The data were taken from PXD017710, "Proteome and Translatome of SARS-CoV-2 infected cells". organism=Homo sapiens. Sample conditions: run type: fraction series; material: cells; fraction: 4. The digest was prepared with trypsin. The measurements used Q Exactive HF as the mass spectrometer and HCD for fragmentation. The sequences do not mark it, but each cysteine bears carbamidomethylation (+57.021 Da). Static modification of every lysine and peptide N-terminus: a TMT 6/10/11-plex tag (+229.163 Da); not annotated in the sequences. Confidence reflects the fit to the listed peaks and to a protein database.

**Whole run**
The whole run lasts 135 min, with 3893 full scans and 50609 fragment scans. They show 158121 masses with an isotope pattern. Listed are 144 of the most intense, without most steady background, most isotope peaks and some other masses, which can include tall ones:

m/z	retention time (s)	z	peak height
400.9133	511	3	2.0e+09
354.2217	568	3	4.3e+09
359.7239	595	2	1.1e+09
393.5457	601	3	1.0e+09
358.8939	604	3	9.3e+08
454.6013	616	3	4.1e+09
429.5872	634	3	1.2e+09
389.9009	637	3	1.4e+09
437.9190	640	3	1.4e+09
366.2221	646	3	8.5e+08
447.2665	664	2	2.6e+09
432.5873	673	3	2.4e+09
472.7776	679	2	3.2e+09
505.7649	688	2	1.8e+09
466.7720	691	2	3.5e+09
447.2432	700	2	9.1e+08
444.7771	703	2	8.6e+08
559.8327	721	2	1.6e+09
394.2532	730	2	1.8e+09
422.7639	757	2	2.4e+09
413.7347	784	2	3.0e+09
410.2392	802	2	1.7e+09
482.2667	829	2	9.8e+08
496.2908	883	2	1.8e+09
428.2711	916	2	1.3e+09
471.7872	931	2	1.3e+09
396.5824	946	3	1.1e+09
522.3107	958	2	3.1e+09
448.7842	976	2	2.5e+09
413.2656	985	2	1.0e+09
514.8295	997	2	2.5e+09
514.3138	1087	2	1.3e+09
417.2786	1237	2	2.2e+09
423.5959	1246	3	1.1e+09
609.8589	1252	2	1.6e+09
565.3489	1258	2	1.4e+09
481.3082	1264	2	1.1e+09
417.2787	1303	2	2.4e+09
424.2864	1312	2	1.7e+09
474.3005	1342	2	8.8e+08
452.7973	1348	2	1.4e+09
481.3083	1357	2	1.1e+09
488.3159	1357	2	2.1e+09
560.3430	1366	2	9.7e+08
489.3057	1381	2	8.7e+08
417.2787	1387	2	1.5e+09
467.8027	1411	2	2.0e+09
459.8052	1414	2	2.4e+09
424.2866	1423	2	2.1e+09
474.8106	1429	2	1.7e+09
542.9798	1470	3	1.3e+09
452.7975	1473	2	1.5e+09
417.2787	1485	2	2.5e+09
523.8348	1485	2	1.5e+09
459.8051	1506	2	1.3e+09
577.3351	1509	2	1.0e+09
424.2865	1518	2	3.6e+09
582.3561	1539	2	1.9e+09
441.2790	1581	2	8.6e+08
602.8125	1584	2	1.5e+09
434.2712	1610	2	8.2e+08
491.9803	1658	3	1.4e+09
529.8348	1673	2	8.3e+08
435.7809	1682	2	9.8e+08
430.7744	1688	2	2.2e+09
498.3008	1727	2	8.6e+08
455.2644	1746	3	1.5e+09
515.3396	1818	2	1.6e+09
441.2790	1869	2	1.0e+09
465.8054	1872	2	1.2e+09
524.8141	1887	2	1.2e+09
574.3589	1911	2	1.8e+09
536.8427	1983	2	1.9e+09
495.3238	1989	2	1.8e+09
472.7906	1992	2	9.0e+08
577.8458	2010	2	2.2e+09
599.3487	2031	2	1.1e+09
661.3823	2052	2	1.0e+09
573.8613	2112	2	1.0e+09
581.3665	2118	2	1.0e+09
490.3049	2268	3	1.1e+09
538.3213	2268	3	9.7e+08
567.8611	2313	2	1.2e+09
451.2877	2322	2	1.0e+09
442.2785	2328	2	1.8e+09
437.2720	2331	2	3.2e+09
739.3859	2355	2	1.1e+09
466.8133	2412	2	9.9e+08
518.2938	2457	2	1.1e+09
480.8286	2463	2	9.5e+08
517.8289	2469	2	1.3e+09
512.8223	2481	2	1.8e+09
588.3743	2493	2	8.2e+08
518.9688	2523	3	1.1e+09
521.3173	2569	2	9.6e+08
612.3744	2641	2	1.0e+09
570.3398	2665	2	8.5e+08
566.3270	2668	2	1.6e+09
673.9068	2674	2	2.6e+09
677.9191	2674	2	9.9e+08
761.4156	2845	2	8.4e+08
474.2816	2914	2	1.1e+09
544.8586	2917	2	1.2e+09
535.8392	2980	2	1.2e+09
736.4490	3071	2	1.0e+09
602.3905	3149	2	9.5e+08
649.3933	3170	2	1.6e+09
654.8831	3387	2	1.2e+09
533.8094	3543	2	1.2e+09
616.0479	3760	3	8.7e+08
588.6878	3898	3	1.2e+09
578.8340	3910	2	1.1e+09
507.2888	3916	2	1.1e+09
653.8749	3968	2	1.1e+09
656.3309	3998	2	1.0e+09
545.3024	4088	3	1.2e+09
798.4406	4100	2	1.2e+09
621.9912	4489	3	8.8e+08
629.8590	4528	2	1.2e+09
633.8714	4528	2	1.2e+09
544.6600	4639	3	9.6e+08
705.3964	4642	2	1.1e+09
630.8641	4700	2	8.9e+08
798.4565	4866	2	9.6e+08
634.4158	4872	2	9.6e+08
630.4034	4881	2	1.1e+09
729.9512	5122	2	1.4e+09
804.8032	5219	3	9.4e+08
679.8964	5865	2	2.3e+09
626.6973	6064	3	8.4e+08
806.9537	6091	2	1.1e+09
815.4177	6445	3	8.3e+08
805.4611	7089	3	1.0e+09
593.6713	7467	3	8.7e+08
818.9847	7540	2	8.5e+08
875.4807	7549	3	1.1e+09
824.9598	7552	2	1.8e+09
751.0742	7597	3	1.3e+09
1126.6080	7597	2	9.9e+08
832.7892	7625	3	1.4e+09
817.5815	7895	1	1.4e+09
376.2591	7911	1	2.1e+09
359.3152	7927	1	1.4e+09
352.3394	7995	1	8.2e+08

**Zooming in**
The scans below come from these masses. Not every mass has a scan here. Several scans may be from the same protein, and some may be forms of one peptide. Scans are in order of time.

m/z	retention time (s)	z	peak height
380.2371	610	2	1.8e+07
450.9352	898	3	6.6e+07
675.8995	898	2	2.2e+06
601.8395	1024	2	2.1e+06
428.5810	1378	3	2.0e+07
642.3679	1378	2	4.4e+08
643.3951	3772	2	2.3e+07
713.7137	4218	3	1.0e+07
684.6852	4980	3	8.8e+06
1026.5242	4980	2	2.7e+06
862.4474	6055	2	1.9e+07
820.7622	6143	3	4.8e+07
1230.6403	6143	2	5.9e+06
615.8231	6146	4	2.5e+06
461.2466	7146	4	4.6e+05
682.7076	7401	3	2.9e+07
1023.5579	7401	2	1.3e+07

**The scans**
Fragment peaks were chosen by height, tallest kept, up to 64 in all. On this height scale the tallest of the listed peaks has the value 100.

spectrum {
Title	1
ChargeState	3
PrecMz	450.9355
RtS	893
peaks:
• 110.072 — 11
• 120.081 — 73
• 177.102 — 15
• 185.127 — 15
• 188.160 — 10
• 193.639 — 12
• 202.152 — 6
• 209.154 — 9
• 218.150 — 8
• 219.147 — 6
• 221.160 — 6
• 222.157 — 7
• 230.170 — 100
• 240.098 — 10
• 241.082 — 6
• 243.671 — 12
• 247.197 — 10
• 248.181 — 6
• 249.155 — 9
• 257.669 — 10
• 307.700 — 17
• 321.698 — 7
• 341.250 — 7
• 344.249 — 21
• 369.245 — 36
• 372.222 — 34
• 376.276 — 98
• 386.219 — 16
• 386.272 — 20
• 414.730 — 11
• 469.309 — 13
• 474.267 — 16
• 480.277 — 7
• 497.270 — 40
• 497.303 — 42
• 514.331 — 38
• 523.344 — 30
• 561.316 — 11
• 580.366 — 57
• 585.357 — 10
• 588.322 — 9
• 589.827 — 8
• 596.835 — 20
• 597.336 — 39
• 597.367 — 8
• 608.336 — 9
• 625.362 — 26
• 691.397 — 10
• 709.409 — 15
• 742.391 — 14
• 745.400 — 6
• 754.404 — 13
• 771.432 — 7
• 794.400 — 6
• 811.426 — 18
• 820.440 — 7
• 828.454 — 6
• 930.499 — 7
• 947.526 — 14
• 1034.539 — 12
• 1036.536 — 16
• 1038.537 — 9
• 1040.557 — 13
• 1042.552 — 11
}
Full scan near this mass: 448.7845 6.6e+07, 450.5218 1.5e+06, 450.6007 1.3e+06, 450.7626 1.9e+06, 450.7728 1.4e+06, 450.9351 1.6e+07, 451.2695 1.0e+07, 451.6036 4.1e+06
Interpreted peaks: 376.276 = y1; 523.344 = y2; 580.366 = y3; 709.409 = y4; 386.272 = b1; 193.639 = b1^2; 514.331 = b2; 257.669 = b2^2; 321.698 = b3^2; 771.432 = b4; 386.219 = b4^2; 828.454 = b5; 414.730 = b5^2; 691.397 = y4-H2O; 820.440 = y5-NH3; 497.303 = b2-NH3; 249.155 = b2-NH3^2; 625.362 = b3-NH3; 754.404 = b4-NH3; 811.426 = b5-NH3; 120.081 = immonium F; 230.170 = cleaved tag
Candidate peptides:
1) RQQEGFK [99%]

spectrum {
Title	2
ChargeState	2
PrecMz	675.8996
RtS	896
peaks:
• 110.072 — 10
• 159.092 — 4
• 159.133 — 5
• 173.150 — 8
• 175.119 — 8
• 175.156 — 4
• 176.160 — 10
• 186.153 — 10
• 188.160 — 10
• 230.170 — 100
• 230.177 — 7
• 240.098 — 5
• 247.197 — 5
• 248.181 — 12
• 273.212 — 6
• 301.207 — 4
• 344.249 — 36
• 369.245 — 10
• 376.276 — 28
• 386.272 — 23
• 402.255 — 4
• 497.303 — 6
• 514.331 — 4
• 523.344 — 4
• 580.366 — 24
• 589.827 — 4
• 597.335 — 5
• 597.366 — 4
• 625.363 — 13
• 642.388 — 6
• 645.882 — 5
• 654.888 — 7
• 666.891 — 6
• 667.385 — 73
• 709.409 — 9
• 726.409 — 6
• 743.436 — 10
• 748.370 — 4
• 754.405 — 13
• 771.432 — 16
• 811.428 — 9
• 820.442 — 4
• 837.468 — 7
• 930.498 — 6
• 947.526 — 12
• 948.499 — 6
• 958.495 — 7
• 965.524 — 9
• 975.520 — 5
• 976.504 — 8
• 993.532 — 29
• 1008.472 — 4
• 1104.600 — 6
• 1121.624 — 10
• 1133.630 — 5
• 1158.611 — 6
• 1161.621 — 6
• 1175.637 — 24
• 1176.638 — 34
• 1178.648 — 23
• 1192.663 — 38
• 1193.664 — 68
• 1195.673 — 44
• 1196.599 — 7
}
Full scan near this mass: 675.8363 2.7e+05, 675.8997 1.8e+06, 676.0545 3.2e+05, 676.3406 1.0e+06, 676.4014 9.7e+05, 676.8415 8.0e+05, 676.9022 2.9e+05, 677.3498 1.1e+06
The same neutral mass as scan 1, at another charge and at about the same time. Recurring here: that scan's b1, b2, b4, y1, y2, y3 and y4.
Interpreted peaks: 376.276 = y1; 523.344 = y2; 580.366 = y3; 709.409 = y4; 837.468 = y5; 965.524 = y6; 386.272 = b1; 514.331 = b2; 642.388 = b3; 771.432 = b4; 975.520 = b6; 820.442 = y5-NH3; 948.499 = y6-NH3; 497.303 = b2-NH3; 625.363 = b3-NH3; 754.405 = b4-NH3; 811.428 = b5-NH3; 958.495 = b6-NH3; 743.436 = a4; 947.526 = a6; 666.891 = precursor-H2O^2; 667.385 = precursor-NH3^2; 230.170 = cleaved tag
Candidate peptides:
1) RQQEGFK [99%]

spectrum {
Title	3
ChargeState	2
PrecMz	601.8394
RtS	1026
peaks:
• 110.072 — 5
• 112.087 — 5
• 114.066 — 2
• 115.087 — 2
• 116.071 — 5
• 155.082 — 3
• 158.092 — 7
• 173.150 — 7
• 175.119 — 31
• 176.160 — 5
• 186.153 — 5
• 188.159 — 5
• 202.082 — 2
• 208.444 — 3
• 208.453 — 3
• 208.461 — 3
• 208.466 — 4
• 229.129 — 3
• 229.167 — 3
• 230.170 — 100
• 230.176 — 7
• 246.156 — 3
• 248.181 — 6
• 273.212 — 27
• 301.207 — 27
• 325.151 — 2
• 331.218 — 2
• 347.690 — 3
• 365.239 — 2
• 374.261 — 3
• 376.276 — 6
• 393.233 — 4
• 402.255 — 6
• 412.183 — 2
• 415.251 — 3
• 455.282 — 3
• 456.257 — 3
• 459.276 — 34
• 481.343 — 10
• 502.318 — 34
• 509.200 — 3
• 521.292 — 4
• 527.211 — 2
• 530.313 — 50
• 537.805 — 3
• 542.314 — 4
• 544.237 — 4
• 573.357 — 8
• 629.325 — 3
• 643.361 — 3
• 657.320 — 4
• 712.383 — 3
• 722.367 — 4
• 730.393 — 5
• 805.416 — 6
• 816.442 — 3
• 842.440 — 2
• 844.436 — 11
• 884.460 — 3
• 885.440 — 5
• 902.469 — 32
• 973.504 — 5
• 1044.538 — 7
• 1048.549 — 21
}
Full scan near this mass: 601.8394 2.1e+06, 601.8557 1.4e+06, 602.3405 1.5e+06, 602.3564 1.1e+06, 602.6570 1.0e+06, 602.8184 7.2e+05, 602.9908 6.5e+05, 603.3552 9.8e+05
Interpreted peaks: 175.119 = y1; 246.156 = y2; 805.416 = y8; 902.469 = y9; 301.207 = b1; 455.282 = b3; 542.314 = b4; 643.361 = b5; 730.393 = b6; 844.436 = b7; 158.092 = y1-NH3; 229.129 = y2-NH3; 456.257 = y4-NH3; 884.460 = y9-H2O; 885.440 = y9-NH3; 712.383 = b6-H2O; 273.212 = a1; 816.442 = a7; 544.237 = int PGSTSN; 112.087 = immonium R-NH3; 230.170 = cleaved tag
Candidate peptides:
1) APGSTSNLAR [99%]

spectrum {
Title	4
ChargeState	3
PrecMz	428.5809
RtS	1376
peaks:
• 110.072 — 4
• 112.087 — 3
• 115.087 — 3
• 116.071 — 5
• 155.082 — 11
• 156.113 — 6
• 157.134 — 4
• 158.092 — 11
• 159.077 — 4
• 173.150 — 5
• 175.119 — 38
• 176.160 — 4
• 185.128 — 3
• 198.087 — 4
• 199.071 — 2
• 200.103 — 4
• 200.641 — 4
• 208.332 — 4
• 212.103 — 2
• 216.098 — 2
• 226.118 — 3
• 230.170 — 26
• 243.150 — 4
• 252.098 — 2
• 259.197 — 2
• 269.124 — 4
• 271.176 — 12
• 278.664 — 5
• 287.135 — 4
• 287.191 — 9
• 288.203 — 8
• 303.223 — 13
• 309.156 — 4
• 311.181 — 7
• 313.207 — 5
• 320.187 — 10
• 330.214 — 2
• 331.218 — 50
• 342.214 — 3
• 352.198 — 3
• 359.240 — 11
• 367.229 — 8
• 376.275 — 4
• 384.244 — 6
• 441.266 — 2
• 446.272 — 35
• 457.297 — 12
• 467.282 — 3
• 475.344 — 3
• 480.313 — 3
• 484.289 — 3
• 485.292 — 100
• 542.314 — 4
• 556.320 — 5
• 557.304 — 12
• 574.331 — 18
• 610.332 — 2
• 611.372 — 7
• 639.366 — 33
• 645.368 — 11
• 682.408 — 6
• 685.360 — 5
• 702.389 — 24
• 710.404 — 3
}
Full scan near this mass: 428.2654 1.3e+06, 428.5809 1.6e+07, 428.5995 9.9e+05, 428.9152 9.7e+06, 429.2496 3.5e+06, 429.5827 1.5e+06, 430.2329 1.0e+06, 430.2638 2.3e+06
Interpreted peaks: 175.119 = y1; 288.203 = y2; 359.240 = y3; 446.272 = y4; 574.331 = y5; 645.368 = y6; 702.389 = y7; 331.218 = b1; 485.292 = b3; 639.366 = b5; 710.404 = b6; 158.092 = y1-NH3; 271.176 = y2-NH3; 342.214 = y3-NH3; 556.320 = y5-H2O; 557.304 = y5-NH3; 278.664 = y5-H2O^2; 685.360 = y7-NH3; 467.282 = b3-H2O; 303.223 = a1; 457.297 = a3; 611.372 = a5; 682.408 = a6; 155.082 = int PG; 157.134 = int AL-CO; 159.077 = int SA; 185.128 = int AL; 198.087 = int QS-H2O; 200.103 = int AQ; 212.103 = int GPG; 216.098 = int QS; 226.118 = int PGA; 269.124 = int AQS-H2O; 287.135 = int AQS; 309.156 = int PGPG; 112.087 = immonium R-NH3; 230.170 = cleaved tag
Candidate peptides:
1) TPGPGAQSALR [99%]

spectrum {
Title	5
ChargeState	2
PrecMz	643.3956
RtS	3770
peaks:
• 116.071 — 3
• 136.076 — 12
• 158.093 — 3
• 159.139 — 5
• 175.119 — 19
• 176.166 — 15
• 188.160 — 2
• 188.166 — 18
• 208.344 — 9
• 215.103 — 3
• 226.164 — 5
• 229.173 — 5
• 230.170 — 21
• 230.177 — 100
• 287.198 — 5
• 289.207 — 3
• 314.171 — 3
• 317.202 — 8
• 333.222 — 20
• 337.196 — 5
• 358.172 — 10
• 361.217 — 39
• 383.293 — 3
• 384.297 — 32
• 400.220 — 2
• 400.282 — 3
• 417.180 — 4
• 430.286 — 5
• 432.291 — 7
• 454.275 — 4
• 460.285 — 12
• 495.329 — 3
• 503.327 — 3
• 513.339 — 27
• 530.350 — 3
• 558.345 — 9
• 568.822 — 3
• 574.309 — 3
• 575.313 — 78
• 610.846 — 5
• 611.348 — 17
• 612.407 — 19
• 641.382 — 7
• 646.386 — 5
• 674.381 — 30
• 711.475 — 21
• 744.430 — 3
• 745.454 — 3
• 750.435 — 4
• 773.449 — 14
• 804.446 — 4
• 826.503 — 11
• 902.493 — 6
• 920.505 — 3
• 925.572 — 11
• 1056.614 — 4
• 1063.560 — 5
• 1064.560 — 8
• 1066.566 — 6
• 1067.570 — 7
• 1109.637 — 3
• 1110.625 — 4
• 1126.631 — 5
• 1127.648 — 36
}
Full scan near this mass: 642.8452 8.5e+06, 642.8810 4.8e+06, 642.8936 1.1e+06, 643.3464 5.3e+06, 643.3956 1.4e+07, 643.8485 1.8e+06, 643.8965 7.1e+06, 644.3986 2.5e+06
Interpreted peaks: no ion series assigned
Candidate peptides: no confident match

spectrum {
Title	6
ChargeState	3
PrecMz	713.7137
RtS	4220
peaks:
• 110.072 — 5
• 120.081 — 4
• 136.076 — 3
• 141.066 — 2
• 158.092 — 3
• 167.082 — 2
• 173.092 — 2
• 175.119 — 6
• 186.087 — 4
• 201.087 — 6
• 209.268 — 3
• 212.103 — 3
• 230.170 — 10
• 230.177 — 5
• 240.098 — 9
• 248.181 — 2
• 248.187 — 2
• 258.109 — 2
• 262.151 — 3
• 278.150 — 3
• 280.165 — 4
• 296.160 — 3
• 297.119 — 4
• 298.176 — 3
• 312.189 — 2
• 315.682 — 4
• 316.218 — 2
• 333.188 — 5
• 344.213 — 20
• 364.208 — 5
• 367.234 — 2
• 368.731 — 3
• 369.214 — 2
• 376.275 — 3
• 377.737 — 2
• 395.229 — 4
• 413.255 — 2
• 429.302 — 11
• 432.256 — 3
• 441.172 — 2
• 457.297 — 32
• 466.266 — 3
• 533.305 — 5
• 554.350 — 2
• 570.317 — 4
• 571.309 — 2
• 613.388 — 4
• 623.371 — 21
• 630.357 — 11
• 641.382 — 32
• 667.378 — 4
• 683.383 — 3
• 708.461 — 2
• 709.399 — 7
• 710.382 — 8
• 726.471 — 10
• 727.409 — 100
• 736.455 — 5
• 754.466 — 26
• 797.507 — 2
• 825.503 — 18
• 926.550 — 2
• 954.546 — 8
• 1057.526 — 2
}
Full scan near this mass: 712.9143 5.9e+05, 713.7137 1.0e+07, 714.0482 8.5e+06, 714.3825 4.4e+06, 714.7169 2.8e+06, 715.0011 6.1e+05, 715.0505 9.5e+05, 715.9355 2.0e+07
Interpreted peaks: no ion series assigned
Candidate peptides: unidentified

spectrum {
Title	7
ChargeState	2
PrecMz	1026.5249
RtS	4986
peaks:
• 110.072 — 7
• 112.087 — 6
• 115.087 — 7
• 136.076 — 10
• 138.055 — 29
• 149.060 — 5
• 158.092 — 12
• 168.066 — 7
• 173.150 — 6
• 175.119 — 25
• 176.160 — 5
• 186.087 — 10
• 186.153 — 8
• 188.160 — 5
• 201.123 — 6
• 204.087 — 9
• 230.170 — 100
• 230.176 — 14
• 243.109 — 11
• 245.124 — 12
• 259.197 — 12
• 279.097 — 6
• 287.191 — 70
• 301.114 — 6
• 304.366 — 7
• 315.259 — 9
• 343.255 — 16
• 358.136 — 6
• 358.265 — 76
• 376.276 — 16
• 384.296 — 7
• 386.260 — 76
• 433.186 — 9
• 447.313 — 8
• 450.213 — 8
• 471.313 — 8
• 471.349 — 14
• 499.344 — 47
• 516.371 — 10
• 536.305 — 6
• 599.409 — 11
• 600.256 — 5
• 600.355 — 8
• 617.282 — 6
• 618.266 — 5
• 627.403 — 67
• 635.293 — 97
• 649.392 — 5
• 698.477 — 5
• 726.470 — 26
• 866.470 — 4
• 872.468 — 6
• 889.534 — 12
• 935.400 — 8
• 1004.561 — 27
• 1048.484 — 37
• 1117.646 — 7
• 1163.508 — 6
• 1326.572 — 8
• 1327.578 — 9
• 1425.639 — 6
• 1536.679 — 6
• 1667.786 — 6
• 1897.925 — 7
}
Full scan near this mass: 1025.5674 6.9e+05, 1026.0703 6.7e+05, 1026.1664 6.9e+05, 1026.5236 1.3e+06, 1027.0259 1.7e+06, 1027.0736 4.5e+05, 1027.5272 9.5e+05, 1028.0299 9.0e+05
Interpreted peaks: 175.119 = y1; 450.213 = y4; 635.293 = y6; 935.400 = y9; 1048.484 = y10; 1163.508 = y11; 1326.572 = y12; 1425.639 = y13; 287.191 = b1; 386.260 = b2; 499.344 = b3; 627.403 = b4; 726.470 = b5; 889.534 = b6; 1004.561 = b7; 1117.646 = b8; 158.092 = y1-NH3; 245.124 = y2-NH3; 433.186 = y4-NH3; 617.282 = y6-H2O; 618.266 = y6-NH3; 1536.679 = y14-NH3; 259.197 = a1; 358.265 = a2; 471.349 = a3; 599.409 = a4; 698.477 = a5; 186.087 = int GQ; 243.109 = int GQG; 279.097 = int YD; 301.114 = int GQD; 358.136 = int GQDG; 112.087 = immonium R-NH3; 136.076 = immonium Y; 230.170 = cleaved tag; 1327.578 = y12+i
Candidate peptides:
1) GVIQVYDLGQDGQGMSR [99%]

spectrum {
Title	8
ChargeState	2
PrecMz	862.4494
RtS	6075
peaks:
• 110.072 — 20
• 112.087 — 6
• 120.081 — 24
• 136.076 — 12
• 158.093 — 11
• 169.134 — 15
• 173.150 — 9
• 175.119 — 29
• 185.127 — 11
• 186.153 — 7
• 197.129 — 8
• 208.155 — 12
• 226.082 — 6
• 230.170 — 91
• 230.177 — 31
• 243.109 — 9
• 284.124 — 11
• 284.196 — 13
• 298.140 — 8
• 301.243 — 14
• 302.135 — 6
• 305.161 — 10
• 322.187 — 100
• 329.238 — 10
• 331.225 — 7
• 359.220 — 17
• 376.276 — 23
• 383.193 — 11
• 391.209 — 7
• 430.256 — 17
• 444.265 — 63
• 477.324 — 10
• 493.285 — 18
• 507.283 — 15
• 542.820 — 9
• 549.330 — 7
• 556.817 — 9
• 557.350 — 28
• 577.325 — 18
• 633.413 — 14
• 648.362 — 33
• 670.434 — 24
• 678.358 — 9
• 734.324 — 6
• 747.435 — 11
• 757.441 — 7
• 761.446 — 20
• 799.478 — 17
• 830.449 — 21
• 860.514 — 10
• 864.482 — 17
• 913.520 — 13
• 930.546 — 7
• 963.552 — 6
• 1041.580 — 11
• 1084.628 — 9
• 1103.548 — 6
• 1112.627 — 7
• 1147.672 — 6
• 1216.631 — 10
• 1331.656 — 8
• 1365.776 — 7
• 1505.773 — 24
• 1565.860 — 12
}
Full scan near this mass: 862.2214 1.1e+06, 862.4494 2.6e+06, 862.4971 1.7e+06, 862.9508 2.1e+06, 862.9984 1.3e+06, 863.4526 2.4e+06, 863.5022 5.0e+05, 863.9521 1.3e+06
Interpreted peaks: 175.119 = y1; 322.187 = y2; 329.238 = b1; 444.265 = b2; 557.350 = b3; 670.434 = b4; 799.478 = b5; 913.520 = b6; 1041.580 = b7; 158.093 = y1-NH3; 305.161 = y2-NH3; 1103.548 = y9-CH4SO; 1216.631 = y10-CH4SO; 1331.656 = y11-CH4SO; 301.243 = a1; 830.449 = precursor-CH4SO^2; 112.087 = immonium R-NH3; 120.081 = immonium F; 230.170 = cleaved tag
Candidate peptides:
1) VDIIENQVM[+15.9949]DFR [99%]

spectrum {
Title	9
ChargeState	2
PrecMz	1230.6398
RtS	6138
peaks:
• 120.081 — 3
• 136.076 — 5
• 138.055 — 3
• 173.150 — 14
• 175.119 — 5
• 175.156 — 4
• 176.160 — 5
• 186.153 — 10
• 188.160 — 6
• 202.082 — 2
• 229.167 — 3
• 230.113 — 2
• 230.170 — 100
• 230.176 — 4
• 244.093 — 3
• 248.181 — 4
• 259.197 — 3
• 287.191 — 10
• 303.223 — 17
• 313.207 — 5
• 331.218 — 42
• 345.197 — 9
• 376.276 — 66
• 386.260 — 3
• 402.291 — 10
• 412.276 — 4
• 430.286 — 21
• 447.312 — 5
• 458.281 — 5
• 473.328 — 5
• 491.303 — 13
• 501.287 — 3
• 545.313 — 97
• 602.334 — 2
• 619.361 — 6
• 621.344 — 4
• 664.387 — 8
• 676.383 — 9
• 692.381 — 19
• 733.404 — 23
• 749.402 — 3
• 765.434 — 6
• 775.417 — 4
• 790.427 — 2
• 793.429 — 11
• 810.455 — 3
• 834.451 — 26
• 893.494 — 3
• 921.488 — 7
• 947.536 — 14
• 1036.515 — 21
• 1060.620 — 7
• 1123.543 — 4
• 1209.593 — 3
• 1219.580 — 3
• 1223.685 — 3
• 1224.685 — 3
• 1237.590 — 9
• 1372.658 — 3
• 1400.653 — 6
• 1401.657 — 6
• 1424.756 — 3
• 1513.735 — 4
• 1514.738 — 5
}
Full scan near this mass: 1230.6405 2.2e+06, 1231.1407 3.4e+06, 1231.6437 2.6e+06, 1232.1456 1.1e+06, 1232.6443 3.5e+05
Interpreted peaks: 376.276 = y1; 491.303 = y2; 619.361 = y3; 676.383 = y4; 733.404 = y5; 834.451 = y6; 947.536 = y7; 1060.620 = y8; 1223.685 = y9; 1424.756 = y11; 331.218 = b1; 430.286 = b2; 545.313 = b3; 692.381 = b4; 793.429 = b5; 921.488 = b6; 1036.515 = b7; 1123.543 = b8; 1237.590 = b9; 1400.653 = b10; 1513.735 = b11; 602.334 = y3-NH3; 412.276 = b2-H2O; 775.417 = b5-H2O; 1219.580 = b9-H2O; 303.223 = a1; 402.291 = a2; 664.387 = a4; 765.434 = a5; 893.494 = a6; 1209.593 = a9; 1372.658 = a10; 202.082 = int SN; 230.113 = int TQ; 244.093 = int QD; 120.081 = immonium F; 136.076 = immonium Y; 230.170 = cleaved tag; 1224.685 = y9+i; 1401.657 = b10+i; 1514.738 = b11+i
Candidate peptides:
1) TVDFTQDSNYLLTGGQDK [99%]

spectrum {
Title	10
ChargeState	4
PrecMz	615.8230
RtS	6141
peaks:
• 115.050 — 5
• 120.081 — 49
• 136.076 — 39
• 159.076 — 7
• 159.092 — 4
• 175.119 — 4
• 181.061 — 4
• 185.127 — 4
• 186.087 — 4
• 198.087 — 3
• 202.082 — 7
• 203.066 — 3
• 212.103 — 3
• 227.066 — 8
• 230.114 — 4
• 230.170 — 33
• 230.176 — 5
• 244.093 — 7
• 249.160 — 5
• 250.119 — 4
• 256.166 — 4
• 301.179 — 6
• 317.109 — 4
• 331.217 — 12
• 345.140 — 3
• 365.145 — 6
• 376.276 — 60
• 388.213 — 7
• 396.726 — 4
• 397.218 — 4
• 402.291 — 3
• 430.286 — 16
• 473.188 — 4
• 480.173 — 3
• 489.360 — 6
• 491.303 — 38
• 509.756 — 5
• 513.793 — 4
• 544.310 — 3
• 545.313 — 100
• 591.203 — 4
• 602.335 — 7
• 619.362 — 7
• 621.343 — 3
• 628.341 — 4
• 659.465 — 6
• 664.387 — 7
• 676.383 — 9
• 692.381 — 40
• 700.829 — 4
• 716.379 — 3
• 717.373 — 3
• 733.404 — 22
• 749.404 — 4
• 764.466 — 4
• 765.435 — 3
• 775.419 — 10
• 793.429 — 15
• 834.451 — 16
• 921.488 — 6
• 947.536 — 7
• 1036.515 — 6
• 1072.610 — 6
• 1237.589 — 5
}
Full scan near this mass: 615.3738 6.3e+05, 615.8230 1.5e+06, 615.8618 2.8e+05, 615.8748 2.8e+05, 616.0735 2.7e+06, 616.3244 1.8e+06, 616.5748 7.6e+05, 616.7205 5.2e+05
The same neutral mass as scan 9, at another charge and at about the same time. Shared peaks include scan 9's b9, y1, y2, y3, y4, y5, y6 and y7.
Interpreted peaks: 376.276 = y1; 491.303 = y2; 619.362 = y3; 676.383 = y4; 733.404 = y5; 834.451 = y6; 947.536 = y7; 331.217 = b1; 430.286 = b2; 545.313 = b3; 692.381 = b4; 793.429 = b5; 921.488 = b6; 1036.515 = b7; 1237.589 = b9; 602.335 = y3-NH3; 301.179 = y3-H2O^2; 716.379 = y5-NH3; 775.419 = b5-H2O; 402.291 = a2; 664.387 = a4; 765.435 = a5; 115.050 = int GG; 159.076 = int TG; 186.087 = int GQ; 202.082 = int SN; 203.066 = int DS; 212.103 = int TQ-H2O; 230.114 = int TQ; 244.093 = int QD; 317.109 = int DSN; 345.140 = int TQD; 365.145 = int SNY; 480.173 = int DSNY; 120.081 = immonium F; 136.076 = immonium Y; 230.170 = cleaved tag
Candidate peptides:
1) TVDFTQDSNYLLTGGQDK [99%]

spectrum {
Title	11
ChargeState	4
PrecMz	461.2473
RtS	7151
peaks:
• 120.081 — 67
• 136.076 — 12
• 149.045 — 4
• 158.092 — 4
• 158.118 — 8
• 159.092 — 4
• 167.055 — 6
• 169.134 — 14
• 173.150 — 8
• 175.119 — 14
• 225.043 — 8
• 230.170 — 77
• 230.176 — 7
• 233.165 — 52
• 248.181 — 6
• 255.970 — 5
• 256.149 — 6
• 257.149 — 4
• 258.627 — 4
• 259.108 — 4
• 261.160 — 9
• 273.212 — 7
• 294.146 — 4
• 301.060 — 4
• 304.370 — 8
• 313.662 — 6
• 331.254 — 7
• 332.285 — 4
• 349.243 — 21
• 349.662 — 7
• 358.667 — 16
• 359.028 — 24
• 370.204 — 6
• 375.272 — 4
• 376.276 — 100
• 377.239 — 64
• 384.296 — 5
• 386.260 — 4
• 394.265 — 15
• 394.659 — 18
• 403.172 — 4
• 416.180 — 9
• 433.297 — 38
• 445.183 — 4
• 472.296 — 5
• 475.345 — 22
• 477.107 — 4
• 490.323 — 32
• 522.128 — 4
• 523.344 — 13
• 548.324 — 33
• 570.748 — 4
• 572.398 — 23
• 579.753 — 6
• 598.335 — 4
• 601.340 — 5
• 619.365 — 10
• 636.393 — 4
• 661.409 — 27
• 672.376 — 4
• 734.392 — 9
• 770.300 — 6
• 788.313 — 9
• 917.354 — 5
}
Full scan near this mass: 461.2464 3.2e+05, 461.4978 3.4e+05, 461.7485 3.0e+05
Interpreted peaks: no ion series assigned
Candidate peptides: unidentified

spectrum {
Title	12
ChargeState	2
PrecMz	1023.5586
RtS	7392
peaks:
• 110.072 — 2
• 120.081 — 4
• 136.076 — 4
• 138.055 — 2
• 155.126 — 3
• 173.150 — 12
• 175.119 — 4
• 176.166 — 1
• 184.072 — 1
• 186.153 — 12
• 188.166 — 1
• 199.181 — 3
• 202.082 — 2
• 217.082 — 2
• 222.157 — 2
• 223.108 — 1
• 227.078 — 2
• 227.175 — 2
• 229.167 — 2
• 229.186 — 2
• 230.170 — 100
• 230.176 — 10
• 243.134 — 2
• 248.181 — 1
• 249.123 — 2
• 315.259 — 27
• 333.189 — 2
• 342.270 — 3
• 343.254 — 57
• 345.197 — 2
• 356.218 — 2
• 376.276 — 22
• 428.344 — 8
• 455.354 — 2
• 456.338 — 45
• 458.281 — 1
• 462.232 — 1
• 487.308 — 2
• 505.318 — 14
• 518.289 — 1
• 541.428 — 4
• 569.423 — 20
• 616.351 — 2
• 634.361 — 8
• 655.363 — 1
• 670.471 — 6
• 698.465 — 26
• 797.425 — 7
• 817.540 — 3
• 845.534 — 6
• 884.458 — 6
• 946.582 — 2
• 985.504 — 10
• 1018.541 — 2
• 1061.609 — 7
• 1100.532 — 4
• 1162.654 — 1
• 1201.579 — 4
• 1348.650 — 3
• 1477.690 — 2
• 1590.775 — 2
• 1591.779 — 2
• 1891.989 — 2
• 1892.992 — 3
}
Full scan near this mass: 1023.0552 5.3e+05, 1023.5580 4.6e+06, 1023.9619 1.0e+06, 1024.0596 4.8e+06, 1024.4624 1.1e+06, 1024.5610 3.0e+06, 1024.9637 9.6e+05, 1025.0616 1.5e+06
Interpreted peaks: 376.276 = y1; 505.318 = y2; 634.361 = y3; 797.425 = y4; 884.458 = y5; 985.504 = y6; 1100.532 = y7; 1201.579 = y8; 1348.650 = y9; 1477.690 = y10; 1590.775 = y11; 343.254 = b1; 456.338 = b2; 569.423 = b3; 698.465 = b4; 845.534 = b5; 946.582 = b6; 1061.609 = b7; 1162.654 = b8; 487.308 = y2-H2O; 616.351 = y3-H2O; 315.259 = a1; 428.344 = a2; 541.428 = a3; 670.471 = a4; 817.540 = a5; 199.181 = int LL-CO; 217.082 = int TD; 227.175 = int LL; 243.134 = int LE; 249.123 = int FT; 356.218 = int LLE; 120.081 = immonium F; 136.076 = immonium Y; 230.170 = cleaved tag; 1591.779 = y11+i
Candidate peptides:
1) LLLEFTDTSYEEK [99%]

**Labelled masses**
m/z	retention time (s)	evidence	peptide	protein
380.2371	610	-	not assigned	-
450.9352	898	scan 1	RQQEGFK	NONO (or a close relative)
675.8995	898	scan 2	RQQEGFK	NONO (or a close relative)
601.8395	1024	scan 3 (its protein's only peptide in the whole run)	APGSTSNLAR	GTSE1 (rests on one peptide)
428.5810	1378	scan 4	TPGPGAQSALR	RPS14
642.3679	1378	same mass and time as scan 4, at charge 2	TPGPGAQSALR	RPS14
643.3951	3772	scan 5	not assigned	-
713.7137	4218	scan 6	not assigned	-
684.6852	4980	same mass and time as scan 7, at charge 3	GVIQVYDLGQDGQGMSR	NUP155
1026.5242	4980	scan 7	GVIQVYDLGQDGQGMSR	NUP155
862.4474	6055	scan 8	VDIIENQVM[+15.9949]DFR	GSTM3
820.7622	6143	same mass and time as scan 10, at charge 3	TVDFTQDSNYLLTGGQDK	STRAP
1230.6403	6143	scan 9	TVDFTQDSNYLLTGGQDK	STRAP
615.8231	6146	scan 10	TVDFTQDSNYLLTGGQDK	STRAP
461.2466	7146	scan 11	not assigned	-
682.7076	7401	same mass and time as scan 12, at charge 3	LLLEFTDTSYEEK	GSTM3
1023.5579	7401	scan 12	LLLEFTDTSYEEK	GSTM3

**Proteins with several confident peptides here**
- Scans 8 and 12: 2 peptides of Glutathione S-transferase Mu 3 (GSTM3, P21266). These scans cover residues 23-35 and 101-112 of its 225 residues.